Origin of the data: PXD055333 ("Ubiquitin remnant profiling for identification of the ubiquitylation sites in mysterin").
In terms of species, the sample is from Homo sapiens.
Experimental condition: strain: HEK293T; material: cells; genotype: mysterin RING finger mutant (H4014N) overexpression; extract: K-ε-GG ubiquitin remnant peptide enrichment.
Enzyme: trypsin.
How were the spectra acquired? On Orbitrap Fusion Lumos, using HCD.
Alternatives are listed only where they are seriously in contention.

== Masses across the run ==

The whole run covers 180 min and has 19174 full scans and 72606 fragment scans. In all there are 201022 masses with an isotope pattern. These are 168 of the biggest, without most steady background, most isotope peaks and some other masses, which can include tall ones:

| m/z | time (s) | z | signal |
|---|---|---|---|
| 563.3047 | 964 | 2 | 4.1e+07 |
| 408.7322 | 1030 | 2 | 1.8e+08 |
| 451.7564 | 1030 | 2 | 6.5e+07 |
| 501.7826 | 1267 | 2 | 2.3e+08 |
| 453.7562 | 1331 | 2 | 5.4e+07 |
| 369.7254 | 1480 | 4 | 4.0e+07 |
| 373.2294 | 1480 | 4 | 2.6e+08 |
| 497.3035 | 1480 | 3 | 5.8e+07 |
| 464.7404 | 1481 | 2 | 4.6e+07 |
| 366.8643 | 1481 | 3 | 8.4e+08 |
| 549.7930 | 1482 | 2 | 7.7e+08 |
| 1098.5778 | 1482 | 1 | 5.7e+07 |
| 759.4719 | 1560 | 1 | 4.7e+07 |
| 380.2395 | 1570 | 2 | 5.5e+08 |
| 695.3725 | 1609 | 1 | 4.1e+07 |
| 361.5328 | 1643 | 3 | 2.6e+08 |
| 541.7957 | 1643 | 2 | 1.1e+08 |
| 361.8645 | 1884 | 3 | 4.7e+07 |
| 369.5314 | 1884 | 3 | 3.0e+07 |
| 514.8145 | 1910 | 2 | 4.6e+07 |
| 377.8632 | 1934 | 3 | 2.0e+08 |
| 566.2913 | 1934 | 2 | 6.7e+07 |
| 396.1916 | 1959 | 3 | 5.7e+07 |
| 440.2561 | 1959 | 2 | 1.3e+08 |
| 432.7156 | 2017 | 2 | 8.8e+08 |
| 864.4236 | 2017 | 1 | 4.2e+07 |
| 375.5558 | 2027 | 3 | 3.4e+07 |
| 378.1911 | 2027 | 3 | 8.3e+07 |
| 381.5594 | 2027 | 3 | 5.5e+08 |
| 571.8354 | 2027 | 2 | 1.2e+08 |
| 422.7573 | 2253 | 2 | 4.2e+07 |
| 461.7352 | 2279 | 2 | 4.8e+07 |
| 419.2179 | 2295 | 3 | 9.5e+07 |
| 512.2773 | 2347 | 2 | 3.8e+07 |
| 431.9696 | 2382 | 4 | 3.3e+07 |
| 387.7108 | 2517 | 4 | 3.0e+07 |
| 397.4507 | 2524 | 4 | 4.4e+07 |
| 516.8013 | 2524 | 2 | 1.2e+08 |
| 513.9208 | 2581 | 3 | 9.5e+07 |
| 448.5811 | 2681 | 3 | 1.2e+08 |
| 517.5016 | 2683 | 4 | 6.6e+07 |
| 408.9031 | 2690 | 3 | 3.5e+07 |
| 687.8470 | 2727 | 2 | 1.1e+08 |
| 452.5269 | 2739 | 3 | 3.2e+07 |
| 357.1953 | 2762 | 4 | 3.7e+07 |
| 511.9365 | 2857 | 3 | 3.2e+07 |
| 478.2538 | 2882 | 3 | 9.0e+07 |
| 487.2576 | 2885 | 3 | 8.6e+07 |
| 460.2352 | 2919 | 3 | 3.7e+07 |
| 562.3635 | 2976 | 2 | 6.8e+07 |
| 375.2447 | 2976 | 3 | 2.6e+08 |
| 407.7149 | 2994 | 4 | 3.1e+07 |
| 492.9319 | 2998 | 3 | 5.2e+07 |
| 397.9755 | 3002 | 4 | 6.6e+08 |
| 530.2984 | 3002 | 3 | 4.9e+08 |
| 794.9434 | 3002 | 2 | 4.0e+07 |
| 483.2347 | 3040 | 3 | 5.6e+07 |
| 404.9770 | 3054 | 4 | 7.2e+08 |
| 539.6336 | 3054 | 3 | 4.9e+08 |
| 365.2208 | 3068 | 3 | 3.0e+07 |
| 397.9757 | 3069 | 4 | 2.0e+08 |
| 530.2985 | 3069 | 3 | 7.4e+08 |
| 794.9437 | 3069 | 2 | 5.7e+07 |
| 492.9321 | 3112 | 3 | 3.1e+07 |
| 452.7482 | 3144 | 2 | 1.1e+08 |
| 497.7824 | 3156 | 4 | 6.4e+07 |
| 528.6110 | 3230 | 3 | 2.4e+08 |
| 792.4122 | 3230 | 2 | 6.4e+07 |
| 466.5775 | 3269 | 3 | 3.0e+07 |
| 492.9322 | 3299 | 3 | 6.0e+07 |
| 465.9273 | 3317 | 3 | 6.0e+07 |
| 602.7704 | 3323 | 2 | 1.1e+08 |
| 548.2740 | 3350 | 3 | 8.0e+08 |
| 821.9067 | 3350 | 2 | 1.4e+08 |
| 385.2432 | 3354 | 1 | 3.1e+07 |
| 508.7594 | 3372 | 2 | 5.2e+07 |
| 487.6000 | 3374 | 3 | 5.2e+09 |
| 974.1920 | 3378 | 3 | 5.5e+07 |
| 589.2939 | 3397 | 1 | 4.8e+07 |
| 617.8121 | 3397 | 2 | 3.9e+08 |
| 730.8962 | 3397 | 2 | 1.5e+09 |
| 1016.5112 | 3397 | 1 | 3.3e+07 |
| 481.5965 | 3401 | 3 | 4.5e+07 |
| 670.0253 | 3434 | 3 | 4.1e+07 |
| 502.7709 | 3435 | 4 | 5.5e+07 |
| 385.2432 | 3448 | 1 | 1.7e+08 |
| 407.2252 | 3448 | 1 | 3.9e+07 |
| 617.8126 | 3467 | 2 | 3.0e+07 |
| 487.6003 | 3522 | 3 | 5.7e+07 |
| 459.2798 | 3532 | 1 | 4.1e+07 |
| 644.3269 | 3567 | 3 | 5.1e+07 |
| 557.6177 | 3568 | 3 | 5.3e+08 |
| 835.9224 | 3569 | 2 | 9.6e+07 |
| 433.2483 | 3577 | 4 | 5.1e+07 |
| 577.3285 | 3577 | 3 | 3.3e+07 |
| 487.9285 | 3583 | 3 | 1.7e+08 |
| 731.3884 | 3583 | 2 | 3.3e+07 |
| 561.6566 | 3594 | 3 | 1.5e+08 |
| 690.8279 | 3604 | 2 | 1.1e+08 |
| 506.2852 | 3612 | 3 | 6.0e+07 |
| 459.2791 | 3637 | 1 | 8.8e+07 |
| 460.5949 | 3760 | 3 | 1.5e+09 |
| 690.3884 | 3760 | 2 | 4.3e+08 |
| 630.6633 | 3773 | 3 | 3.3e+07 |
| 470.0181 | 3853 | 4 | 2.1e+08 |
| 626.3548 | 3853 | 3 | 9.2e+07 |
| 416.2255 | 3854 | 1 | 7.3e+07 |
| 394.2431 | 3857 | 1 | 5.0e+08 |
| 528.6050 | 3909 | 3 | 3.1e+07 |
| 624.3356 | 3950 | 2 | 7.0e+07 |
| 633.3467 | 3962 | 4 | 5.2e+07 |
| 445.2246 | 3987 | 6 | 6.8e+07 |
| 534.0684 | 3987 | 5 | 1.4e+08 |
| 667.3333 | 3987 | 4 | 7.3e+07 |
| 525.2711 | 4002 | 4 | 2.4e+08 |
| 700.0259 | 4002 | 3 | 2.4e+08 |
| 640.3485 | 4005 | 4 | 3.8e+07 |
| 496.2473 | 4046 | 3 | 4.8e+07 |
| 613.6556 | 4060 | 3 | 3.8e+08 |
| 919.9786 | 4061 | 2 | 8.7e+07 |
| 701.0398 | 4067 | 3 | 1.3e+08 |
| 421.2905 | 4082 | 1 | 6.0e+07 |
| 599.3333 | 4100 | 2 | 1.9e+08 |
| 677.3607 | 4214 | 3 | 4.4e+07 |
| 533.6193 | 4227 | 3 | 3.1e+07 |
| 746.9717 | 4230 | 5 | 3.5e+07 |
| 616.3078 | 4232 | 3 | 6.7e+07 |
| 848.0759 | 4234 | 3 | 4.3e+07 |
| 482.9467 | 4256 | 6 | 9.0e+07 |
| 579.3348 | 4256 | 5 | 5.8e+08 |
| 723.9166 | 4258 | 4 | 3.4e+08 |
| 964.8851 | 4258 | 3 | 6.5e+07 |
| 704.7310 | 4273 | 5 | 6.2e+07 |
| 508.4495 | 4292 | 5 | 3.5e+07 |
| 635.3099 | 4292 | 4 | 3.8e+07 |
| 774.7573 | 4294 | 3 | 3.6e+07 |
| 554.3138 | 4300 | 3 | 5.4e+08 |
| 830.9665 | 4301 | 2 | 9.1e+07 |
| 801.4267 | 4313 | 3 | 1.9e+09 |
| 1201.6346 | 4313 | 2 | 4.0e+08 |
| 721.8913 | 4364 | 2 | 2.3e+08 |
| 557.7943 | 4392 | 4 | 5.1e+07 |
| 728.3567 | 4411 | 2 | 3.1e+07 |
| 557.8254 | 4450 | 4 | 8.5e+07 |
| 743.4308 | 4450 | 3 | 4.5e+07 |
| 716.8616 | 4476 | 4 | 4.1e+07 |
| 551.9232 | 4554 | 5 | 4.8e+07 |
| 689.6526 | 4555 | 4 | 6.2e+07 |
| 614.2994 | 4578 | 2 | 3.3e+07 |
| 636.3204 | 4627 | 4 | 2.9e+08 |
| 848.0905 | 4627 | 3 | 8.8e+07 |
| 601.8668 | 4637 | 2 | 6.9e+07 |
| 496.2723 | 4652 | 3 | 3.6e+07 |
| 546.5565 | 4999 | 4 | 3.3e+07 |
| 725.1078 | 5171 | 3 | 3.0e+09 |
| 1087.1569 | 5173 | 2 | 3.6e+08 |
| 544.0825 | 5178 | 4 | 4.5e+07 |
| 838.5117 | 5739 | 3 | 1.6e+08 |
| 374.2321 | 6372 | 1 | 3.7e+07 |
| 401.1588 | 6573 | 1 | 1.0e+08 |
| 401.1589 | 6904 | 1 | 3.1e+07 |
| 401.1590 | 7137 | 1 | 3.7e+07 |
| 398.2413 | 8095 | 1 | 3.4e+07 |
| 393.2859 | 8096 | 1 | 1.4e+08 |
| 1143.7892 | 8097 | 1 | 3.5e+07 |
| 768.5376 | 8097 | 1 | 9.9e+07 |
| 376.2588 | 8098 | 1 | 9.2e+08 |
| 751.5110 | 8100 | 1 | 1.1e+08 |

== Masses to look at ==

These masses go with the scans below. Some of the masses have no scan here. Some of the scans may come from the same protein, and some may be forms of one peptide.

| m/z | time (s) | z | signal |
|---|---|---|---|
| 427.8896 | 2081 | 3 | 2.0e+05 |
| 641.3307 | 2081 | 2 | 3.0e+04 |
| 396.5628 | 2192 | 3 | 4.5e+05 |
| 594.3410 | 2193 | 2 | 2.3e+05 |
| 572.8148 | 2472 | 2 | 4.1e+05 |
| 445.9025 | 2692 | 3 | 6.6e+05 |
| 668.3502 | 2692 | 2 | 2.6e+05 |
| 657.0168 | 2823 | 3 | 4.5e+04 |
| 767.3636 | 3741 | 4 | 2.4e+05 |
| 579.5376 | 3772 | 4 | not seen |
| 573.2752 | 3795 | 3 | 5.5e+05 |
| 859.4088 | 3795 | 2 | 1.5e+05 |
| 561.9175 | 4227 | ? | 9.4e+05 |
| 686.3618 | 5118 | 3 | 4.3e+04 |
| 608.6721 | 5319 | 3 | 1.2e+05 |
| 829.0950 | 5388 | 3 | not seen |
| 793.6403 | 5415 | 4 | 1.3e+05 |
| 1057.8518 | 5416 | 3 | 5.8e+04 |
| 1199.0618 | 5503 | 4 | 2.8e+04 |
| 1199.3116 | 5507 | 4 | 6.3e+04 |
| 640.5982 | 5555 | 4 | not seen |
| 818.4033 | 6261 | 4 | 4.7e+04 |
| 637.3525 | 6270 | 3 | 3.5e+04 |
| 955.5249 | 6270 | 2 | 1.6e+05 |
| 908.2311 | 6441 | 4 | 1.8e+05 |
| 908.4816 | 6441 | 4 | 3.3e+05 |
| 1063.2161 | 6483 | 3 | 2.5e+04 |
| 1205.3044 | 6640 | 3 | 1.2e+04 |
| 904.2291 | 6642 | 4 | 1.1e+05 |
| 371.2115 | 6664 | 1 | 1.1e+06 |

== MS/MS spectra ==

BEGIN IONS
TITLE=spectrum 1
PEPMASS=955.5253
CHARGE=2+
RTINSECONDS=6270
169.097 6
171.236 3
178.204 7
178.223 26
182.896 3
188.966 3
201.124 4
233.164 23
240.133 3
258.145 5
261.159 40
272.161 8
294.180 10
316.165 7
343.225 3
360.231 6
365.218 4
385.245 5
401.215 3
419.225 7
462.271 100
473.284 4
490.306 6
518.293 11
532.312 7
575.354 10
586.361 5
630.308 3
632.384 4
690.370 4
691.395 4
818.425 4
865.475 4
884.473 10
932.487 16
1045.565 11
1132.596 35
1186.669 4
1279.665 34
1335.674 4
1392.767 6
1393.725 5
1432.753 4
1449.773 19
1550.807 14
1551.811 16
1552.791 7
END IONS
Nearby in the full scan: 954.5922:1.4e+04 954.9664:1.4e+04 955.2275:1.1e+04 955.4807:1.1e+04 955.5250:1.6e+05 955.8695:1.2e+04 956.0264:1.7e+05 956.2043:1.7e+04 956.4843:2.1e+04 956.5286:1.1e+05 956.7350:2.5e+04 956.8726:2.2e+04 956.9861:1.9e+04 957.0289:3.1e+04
ID: LFVTGLFSLNQDIPAFK
Confidence: 99%
Competing matches: none close
Fragment assignments: 169.10 (internal PA), 201.12 (internal VT), 233.16 (a2), 240.13 (internal VTG-H2O), 258.15 (internal VTG), 261.16 (b2), 272.16 (internal TGL), 294.18 (y2), 316.17 (internal PAF), 360.23 (b3), 365.22 (y3), 419.23 (internal TGLF), 462.27 (y4), 518.29 (b5), 575.35 (y5), 690.37 (y6), 818.43 (y7), 865.48 (b8), 932.49 (y8), 1045.57 (y9), 1132.60 (y10), 1279.67 (y11), 1335.67 (b12), 1392.77 (y12), 1432.75 (y13-NH3), 1449.77 (y13), 1550.81 (y14), 1551.81 (y14 iso1)

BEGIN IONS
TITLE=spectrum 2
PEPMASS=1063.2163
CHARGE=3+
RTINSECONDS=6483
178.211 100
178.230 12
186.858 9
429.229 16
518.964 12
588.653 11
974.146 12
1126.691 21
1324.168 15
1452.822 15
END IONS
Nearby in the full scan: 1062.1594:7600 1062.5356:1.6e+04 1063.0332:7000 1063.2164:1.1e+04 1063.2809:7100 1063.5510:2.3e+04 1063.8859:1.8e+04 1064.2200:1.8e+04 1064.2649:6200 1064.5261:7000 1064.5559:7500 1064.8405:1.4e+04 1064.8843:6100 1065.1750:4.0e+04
ID: VDTILEFSQNMNTK[GG]YYGLQILENVIK
Confidence: 60%
Competing matches: none close
Fragment assignments: 429.23 (b4), 1126.69 (y10), 1452.82 (y12)

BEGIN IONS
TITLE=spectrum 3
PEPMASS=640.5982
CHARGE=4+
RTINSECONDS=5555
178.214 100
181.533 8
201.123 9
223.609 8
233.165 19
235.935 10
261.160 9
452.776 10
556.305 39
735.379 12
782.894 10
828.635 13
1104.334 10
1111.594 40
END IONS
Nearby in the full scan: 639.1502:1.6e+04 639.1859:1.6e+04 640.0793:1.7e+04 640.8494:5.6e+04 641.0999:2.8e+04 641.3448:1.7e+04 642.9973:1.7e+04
ID: LFVTGLFSLNQDIPAFK[GG]EHLR
Confidence: 60%
Competing matches: none close
Fragment assignments: 233.17 (a2), 261.16 (b2), 556.31 (y8^2), 782.89 (y12-NH3^2), 1111.59 (y8)

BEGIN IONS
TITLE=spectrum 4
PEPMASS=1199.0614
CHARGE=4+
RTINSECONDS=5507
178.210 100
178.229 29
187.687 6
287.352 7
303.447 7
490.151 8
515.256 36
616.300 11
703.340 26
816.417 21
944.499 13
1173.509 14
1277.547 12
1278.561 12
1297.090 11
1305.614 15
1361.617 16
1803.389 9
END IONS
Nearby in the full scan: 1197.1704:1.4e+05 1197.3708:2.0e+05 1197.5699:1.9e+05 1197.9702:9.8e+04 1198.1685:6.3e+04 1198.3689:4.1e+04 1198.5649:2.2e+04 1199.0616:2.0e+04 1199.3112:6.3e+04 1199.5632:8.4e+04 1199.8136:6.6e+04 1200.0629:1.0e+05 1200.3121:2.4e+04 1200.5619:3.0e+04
ID: EWGNKPSDC[Carbamidomethyl]VPYK[GG]DEELYDLPAPC[Carbamidomethyl]TPLSLSC[Carbamidomethyl]LQLSTPENR
Confidence: 50%
Competing matches: EWGNK[GG]PSDC[Carbamidomethyl]VPYKDEELYDLPAPC[Carbamidomethyl]TPLSLSC[Carbamidomethyl]LQLSTPENR, probability 10%
The site of the modification is ambiguous.
Fragment assignments for the first candidate: 515.26 (y4), 616.30 (y5), 703.34 (y6), 816.42 (y7), 1173.51 (b10)

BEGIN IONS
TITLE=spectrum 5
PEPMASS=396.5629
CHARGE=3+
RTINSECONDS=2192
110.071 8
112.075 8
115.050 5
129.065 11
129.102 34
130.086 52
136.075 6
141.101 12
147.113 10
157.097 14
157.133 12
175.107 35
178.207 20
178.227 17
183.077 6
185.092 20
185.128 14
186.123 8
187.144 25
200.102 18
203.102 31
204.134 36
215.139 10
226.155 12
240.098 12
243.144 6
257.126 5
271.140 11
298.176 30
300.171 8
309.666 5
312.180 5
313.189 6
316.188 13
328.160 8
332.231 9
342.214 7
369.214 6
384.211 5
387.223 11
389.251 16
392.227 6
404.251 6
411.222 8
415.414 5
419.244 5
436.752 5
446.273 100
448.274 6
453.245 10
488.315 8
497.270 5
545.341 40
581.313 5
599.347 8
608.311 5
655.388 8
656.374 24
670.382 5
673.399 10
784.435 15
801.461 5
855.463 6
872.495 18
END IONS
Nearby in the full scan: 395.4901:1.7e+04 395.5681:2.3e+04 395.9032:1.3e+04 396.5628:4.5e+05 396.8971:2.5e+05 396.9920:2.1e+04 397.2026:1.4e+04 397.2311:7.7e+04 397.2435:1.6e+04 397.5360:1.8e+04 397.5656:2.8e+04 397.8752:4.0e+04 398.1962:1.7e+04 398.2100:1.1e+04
ID: TTIAQQVK[GG]GK
Confidence: 99%
Competing matches: none close
Fragment assignments: 129.10 (y1-H2O), 130.09 (y1-NH3), 147.11 (y1), 157.13 (internal IA-CO), 175.11 (a2), 185.09 (b2-H2O), 185.13 (internal IA), 186.12 (y2-H2O), 187.14 (internal TI-CO), 200.10 (internal AQ), 203.10 (b2), 204.13 (y2), 215.14 (internal TI), 257.13 (internal QQ), 298.18 (b3-H2O), 313.19 (internal IAQ), 316.19 (b3), 328.16 (internal AQQ), 342.21 (internal VK[GG]), 369.21 (b4-H2O), 387.22 (b4), 436.75 (y7^2), 446.27 (y3), 497.27 (b5-H2O), 545.34 (y4), 656.37 (y5-NH3), 673.40 (y5), 784.44 (y6-NH3), 801.46 (y6), 855.46 (y7-NH3), 872.50 (y7)

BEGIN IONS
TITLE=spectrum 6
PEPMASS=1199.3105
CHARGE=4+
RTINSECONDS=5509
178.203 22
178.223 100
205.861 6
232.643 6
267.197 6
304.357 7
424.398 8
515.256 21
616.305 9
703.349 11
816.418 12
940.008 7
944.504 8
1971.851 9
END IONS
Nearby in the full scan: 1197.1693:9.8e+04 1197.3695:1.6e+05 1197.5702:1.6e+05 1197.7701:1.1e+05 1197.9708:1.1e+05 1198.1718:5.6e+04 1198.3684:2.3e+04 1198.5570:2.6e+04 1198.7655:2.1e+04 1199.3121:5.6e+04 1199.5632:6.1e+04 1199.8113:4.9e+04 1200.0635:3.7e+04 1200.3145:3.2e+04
ID: EWGNK[GG]PSDC[Carbamidomethyl]VPYKDEELYDLPAPC[Carbamidomethyl]TPLSLSC[Carbamidomethyl]LQLSTPENR isolated at M+1
Confidence: 35%
Competing matches: EWGNKPSDC[Carbamidomethyl]VPYK[GG]DEELYDLPAPC[Carbamidomethyl]TPLSLSC[Carbamidomethyl]LQLSTPENR isolated at M+1, probability 25%
The site of the modification is ambiguous.
Fragment assignments for the first candidate: 515.26 (y4), 616.31 (y5), 703.35 (y6), 816.42 (y7)

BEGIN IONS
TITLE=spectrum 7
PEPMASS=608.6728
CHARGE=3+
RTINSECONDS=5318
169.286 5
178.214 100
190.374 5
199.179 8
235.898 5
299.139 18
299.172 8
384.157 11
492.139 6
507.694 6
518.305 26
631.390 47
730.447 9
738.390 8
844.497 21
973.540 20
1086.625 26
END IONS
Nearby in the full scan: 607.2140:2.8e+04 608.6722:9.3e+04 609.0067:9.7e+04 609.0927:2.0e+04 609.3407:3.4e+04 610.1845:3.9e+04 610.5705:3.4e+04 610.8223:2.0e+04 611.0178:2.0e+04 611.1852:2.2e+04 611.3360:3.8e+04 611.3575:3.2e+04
ID: YYGLQILENVIK[GG]TR
Confidence: 99%
Competing matches: none close
Fragment assignments: 299.14 (a2), 299.17 (internal GLQ), 384.16 (b3), 518.31 (y3), 631.39 (y4), 730.45 (y5), 738.39 (b6), 844.50 (y6), 973.54 (y7), 1086.63 (y8)

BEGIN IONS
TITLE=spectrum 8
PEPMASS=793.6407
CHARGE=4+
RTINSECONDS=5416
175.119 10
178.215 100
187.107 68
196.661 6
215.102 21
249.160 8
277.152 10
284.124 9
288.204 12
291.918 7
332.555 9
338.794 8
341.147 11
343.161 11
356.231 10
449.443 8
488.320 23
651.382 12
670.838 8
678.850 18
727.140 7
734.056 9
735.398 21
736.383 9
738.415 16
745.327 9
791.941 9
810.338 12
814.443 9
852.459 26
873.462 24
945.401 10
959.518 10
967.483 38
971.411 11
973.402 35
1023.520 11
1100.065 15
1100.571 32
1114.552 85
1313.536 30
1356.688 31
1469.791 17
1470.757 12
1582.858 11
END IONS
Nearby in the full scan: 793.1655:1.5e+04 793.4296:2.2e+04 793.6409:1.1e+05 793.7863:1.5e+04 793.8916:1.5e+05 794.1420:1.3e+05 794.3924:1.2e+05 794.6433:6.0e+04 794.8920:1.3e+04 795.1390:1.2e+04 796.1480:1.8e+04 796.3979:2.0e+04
ID: DVQAGSHDYPGEGIYLLK[GG]FDNSYSLLR
Confidence: 99%
Competing matches: none close
Fragment assignments: 175.12 (y1), 187.11 (a2), 215.10 (b2), 249.16 (internal IY-CO), 277.15 (internal IY), 284.12 (internal PGE), 288.20 (y2), 341.15 (internal PGEG), 343.16 (b3), 356.23 (internal LK[GG]), 488.32 (y4), 651.38 (y5), 678.85 (y10^2), 735.40 (y11^2), 738.42 (y6), 791.94 (y12^2), 810.34 (b8), 852.46 (y7), 873.46 (y13^2), 945.40 (a9), 967.48 (y8), 973.40 (b9), 1100.07 (y18^2), 1100.57 (y18^2 iso1), 1114.55 (y9), 1313.54 (b13), 1356.69 (y10), 1582.86 (y12)

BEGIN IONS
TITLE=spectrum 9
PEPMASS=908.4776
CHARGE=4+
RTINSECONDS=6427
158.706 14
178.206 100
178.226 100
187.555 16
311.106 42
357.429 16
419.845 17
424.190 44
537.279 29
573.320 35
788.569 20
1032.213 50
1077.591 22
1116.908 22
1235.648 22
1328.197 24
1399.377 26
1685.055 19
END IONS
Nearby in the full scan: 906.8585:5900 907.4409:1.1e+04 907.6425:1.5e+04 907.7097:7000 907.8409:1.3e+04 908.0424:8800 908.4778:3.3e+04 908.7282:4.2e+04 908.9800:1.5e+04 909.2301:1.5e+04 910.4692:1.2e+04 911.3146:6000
ID: YM[Oxidation]LLPNQVWDSIIQQATK[GG]NVDILKDPETVK isolated at M+1
Confidence: 35%
Competing matches: YM[Oxidation]LLPNQVWDSIIQQATKNVDILK[GG]DPETVK isolated at M+1, probability 25%
The site of the modification is ambiguous.
Fragment assignments for the first candidate: 311.11 (b2), 424.19 (b3), 537.28 (b4), 573.32 (y5), 1077.59 (y18^2), 1328.20 (y22^2)

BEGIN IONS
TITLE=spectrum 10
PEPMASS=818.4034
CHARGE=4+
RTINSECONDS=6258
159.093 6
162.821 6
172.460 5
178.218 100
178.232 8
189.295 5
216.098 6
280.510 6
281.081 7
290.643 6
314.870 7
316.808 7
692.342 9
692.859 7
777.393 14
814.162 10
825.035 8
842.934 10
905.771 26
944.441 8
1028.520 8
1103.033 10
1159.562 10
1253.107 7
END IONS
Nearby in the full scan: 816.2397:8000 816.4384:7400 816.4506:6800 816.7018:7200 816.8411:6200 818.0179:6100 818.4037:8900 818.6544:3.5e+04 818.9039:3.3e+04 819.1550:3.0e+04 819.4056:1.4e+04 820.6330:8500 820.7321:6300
ID: QSIINPDWNFEK[GG]MGIGGLDKEFSDIFR
Confidence: 60%
Competing matches: none close
Fragment assignments: 159.09 (immonium W), 216.10 (b2), 692.34 (y12^2), 777.39 (y14^2), 814.16 (parent-NH3^4), 842.93 (y15^2), 905.77 (y22^3), 944.44 (b15^2), 1028.52 (y17^2)

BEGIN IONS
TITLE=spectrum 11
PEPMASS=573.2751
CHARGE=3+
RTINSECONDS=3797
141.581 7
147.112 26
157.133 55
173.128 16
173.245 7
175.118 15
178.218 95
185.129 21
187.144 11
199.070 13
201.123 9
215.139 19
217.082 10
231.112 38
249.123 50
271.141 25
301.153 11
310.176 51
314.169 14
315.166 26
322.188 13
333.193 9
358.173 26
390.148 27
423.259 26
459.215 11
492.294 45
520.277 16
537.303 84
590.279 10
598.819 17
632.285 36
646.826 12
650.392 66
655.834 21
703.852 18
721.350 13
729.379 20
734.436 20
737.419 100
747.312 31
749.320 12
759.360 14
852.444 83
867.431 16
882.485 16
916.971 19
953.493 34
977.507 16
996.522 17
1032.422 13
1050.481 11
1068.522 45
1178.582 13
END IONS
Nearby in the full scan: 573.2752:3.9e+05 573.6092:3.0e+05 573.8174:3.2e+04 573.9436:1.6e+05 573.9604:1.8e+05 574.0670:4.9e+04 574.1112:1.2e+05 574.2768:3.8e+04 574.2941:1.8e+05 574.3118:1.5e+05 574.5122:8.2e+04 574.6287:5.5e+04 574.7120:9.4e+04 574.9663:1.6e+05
ID: EFMK[GG]DTDSINLYK
Confidence: 99%
Competing matches: none close
Fragment assignments: 147.11 (y1), 173.13 (internal SI-CO), 199.07 (internal DT-H2O), 201.12 (internal SI), 217.08 (internal DT), 249.12 (a2), 310.18 (y2), 315.17 (internal SIN), 358.17 (internal K[GG]D), 390.15 (b3-H2O), 423.26 (y3), 520.28 (y4-NH3), 537.30 (y4), 632.29 (b4-H2O), 646.83 (y10-H2O^2), 650.39 (y5), 655.83 (y10^2), 721.35 (y11^2), 737.42 (y6), 747.31 (b5-H2O), 852.44 (y7), 953.49 (y8), 1068.52 (y9)

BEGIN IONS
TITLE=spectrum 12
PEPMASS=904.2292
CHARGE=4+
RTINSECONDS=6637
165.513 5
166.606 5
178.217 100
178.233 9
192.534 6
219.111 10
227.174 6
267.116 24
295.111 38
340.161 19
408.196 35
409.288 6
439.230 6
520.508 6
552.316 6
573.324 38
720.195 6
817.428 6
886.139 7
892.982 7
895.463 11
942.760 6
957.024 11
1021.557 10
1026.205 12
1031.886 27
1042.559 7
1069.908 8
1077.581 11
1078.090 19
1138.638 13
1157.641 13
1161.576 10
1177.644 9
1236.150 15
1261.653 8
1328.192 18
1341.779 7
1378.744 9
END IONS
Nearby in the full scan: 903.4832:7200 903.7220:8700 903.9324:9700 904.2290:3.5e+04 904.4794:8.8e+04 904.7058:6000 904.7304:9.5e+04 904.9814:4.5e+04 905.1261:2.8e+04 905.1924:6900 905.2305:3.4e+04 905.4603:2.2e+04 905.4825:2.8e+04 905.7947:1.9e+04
ID: YMLLPNQVWDSIIQQATK[GG]NVDILKDPETVK
Confidence: 85%
Competing matches: none close
Fragment assignments: 227.17 (internal LL), 267.12 (a2), 295.11 (b2), 340.16 (internal PNQ), 408.20 (b3), 439.23 (internal PNQV), 573.32 (y5), 892.98 (y15^2), 957.02 (y16^2), 1031.89 (y26^3), 1077.58 (y18^2), 1078.09 (y18^2 iso1), 1157.64 (y10), 1177.64 (y20^2), 1328.19 (y22^2)

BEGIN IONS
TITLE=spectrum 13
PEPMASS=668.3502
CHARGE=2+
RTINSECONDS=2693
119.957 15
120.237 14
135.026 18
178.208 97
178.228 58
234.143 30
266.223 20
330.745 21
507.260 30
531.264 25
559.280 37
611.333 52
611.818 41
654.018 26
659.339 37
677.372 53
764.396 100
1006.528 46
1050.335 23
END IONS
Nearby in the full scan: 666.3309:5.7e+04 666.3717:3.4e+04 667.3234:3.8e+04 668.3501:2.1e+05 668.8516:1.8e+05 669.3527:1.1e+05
ID: LSEK[GG]SGLC[Carbamidomethyl]LSK
Confidence: 99%
Competing matches: none close
Fragment assignments: 234.14 (y2), 507.26 (y4), 559.28 (y9-H2O^2), 611.82 (y10^2), 659.34 (b5), 677.37 (y6), 764.40 (y7), 1006.53 (y8)

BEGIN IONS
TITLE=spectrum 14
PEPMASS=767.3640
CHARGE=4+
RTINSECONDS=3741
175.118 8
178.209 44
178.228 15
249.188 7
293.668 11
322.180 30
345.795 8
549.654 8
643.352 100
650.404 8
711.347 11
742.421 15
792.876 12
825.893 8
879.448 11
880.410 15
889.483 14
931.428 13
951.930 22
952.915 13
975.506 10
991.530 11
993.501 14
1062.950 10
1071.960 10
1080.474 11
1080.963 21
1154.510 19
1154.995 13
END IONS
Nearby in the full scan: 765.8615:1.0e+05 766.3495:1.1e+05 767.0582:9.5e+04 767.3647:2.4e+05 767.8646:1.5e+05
ID: MSSEMHSLHNHLQSPWSTSFVPEK[GG]R
Confidence: 60%
Competing matches: none close
Fragment assignments: 175.12 (y1), 322.18 (y4^2), 643.35 (y4), 742.42 (y5), 879.45 (y14-H2O^2), 889.48 (y6), 951.93 (b16^2), 1080.47 (b19-H2O^2), 1080.96 (b19-NH3^2), 1154.51 (b20-NH3^2)

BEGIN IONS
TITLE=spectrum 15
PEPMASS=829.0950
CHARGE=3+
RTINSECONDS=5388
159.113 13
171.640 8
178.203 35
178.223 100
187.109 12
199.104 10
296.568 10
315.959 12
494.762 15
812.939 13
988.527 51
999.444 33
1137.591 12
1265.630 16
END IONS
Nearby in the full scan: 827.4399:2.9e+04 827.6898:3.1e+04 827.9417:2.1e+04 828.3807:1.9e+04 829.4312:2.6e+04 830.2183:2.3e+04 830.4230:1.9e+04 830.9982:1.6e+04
ID: SVTYDLSK[GG]LVNYPGFNISTPR
Confidence: 60%
Competing matches: none close
Fragment assignments: 159.11 (a2), 187.11 (b2), 494.76 (y9^2), 988.53 (y9), 1265.63 (y11)

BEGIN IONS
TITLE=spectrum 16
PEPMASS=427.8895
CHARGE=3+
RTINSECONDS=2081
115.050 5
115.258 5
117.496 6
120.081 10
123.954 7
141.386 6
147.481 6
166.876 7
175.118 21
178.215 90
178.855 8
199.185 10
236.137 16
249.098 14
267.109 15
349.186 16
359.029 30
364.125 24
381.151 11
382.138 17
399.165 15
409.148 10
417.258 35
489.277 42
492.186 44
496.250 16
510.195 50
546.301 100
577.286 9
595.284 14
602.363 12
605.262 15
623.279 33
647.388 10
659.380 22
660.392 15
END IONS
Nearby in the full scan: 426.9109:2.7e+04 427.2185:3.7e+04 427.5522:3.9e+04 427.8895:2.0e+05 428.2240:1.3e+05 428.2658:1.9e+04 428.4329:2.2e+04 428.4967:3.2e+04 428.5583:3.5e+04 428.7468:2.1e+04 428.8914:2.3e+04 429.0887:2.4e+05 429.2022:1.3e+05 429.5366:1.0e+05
ID: EHDQLIEK[GG]R
Confidence: 99%
Competing matches: none close
Fragment assignments: 175.12 (y1), 249.10 (b2-H2O), 267.11 (b2), 364.13 (b3-H2O), 381.15 (internal HDQ), 382.14 (b3), 417.26 (y2), 492.19 (b4-H2O), 510.20 (b4), 546.30 (y3), 595.28 (a5), 605.26 (b5-H2O), 623.28 (b5), 659.38 (y4)

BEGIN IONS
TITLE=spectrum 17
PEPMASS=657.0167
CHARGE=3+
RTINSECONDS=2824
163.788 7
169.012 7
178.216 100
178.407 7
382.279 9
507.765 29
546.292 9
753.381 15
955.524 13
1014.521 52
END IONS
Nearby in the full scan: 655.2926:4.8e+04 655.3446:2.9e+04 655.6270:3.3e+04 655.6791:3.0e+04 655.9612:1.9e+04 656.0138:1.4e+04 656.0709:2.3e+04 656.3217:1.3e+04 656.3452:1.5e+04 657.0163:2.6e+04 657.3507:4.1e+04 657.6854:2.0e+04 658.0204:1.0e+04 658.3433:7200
ID: KAASQPTSLAPEK[GG]LREE
Confidence: 60%
Competing matches: none close
Fragment assignments: 507.77 (y7^2), 546.29 (y4), 753.38 (b8-H2O), 955.52 (b10), 1014.52 (y7)

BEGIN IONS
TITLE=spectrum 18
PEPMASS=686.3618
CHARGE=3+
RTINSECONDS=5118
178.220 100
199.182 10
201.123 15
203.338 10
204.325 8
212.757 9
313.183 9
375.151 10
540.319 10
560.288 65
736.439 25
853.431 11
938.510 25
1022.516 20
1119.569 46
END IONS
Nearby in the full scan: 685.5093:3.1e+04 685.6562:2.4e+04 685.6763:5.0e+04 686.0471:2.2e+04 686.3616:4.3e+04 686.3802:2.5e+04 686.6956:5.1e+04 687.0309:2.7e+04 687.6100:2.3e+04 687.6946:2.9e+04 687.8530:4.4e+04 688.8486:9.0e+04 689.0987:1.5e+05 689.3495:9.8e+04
ID: K[GG]VSPPLMAPPC[Carbamidomethyl]IWTFAK
Confidence: 60%
Competing matches: none close
Fragment assignments: 201.12 (y2-NH3), 560.29 (y9^2), 736.44 (b6), 938.51 (b8), 1022.52 (y8), 1119.57 (y9)

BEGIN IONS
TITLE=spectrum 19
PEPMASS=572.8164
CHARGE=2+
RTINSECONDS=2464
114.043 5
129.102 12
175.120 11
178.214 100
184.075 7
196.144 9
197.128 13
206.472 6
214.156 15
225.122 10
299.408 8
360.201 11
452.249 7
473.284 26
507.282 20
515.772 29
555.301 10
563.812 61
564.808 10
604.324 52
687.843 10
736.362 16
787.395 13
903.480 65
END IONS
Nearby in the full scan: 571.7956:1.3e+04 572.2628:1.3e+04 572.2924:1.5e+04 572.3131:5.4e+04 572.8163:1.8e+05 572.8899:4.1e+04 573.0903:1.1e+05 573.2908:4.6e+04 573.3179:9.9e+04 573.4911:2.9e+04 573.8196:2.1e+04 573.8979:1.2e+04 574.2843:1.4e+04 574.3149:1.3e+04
ID: QIGK[GG]MLNAR
Confidence: 99%
Competing matches: none close
Fragment assignments: 175.12 (y1), 214.16 (a2), 225.12 (b2-NH3), 360.20 (y3), 452.25 (y7^2), 473.28 (y4), 563.81 (parent-H2O^2), 604.32 (y5), 903.48 (y7)

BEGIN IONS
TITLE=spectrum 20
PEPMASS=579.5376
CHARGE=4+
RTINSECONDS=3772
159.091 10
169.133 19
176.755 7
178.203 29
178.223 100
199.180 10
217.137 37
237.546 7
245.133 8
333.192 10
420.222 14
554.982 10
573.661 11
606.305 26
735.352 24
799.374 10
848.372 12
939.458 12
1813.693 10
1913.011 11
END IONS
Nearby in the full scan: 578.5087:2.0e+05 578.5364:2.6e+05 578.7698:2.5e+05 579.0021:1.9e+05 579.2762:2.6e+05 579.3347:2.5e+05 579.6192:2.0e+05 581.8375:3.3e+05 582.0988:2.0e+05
ID: IMTEK[GG]LHNQVNGTEWSWK
Confidence: 90%
Competing matches: none close
Fragment assignments: 159.09 (immonium W), 217.14 (a2), 245.13 (b2), 333.19 (y2), 420.22 (y3), 606.31 (y4), 735.35 (y5), 939.46 (b15-H2O^2)

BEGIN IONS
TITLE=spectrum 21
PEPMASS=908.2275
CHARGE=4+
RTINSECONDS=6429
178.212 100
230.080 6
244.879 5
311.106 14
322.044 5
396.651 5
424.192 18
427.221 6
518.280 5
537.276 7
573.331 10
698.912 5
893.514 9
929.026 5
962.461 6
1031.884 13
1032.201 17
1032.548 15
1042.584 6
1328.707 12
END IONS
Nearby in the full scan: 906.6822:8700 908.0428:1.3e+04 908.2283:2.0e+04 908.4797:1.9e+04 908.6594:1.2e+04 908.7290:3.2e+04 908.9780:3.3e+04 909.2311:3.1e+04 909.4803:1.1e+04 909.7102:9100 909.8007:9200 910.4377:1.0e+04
ID: YM[Oxidation]LLPNQVWDSIIQQATK[GG]NVDILKDPETVK
Confidence: 35%
Competing matches: YM[Oxidation]LLPNQVWDSIIQQATKNVDILK[GG]DPETVK, probability 25%
The site of the modification is ambiguous.
Fragment assignments for the first candidate: 311.11 (b2), 424.19 (b3), 427.22 (internal PETV), 537.28 (b4), 573.33 (y5), 1031.88 (y26^3)

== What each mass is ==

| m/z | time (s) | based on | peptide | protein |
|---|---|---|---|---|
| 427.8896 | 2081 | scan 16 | EHDQLIEK[GG]R | XPO1 |
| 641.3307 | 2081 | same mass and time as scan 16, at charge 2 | EHDQLIEK[GG]R | XPO1 |
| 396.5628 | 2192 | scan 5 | TTIAQQVK[GG]GK | NSF |
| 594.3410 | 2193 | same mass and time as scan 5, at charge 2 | TTIAQQVK[GG]GK | NSF |
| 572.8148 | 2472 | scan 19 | QIGK[GG]MLNAR | NSF |
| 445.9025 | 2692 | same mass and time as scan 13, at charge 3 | LSEK[GG]SGLC[Carbamidomethyl]LSK | OBI1 |
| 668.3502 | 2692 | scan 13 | LSEK[GG]SGLC[Carbamidomethyl]LSK | OBI1 |
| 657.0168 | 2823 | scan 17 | KAASQPTSLAPEK[GG]LREE (uncertain) | MBOAT7, if the peptide is right |
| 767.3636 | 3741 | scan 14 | MSSEMHSLHNHLQSPWSTSFVPEK[GG]R (uncertain) | OBI1, if the peptide is right |
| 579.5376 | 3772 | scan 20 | IMTEK[GG]LHNQVNGTEWSWK | XPO1 |
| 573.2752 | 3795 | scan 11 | EFMK[GG]DTDSINLYK | XPO1 |
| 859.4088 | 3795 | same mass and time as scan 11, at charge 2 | EFMK[GG]DTDSINLYK | XPO1 |
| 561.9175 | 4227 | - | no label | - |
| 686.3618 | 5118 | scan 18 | K[GG]VSPPLMAPPC[Carbamidomethyl]IWTFAK (uncertain) | TMED8, if the peptide is right |
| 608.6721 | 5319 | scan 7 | YYGLQILENVIK[GG]TR | XPO1 |
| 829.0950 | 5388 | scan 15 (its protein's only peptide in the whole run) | SVTYDLSK[GG]LVNYPGFNISTPR (uncertain) | ZCCHC8, if the peptide is right (rests on one peptide) |
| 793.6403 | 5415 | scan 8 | DVQAGSHDYPGEGIYLLK[GG]FDNSYSLLR | TMED8 |
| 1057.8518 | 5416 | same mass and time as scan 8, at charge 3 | DVQAGSHDYPGEGIYLLK[GG]FDNSYSLLR | TMED8 |
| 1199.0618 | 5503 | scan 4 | EWGNKPSDC[Carbamidomethyl]VPYK[GG]DEELYDLPAPC[Carbamidomethyl]TPLSLSC[Carbamidomethyl]LQLSTPENR (uncertain) | OBI1, if the peptide is right |
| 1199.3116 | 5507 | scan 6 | EWGNK[GG]PSDC[Carbamidomethyl]VPYKDEELYDLPAPC[Carbamidomethyl]TPLSLSC[Carbamidomethyl]LQLSTPENR isolated at M+1 (only a guess) | OBI1, if the peptide is right |
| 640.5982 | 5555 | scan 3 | LFVTGLFSLNQDIPAFK[GG]EHLR (uncertain) | XPO1, if the peptide is right |
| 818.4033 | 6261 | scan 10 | QSIINPDWNFEK[GG]MGIGGLDKEFSDIFR (uncertain) | NSF, if the peptide is right |
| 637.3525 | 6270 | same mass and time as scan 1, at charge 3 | LFVTGLFSLNQDIPAFK | XPO1 |
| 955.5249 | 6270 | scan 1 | LFVTGLFSLNQDIPAFK | XPO1 |
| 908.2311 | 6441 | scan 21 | YM[Oxidation]LLPNQVWDSIIQQATK[GG]NVDILKDPETVK (only a guess) | XPO1, if the peptide is right |
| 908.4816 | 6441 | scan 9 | YM[Oxidation]LLPNQVWDSIIQQATK[GG]NVDILKDPETVK isolated at M+1 (only a guess) | XPO1, if the peptide is right |
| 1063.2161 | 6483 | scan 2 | VDTILEFSQNMNTK[GG]YYGLQILENVIK (uncertain) | XPO1, if the peptide is right |
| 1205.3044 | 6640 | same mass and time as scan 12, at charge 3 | YMLLPNQVWDSIIQQATK[GG]NVDILKDPETVK | XPO1 |
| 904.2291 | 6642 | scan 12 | YMLLPNQVWDSIIQQATK[GG]NVDILKDPETVK | XPO1 |
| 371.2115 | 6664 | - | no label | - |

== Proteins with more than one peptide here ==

- Scans 1, 7, 11, 12, 16 and 20: 6 peptides of Exportin-1 (XPO1, O14980). These scans cover residues 77-90, 332-340, 443-455, 475-492, 657-686 and 996-1012 of its 1071 residues. Scans 2, 3, 9 and 21 may belong here too.
- Scans 5 and 19: 2 peptides of Vesicle-fusing ATPase (NSF, P46459). These scans cover residues 272-280 and 692-701 of its 744 residues. Scan 10 may belong here too.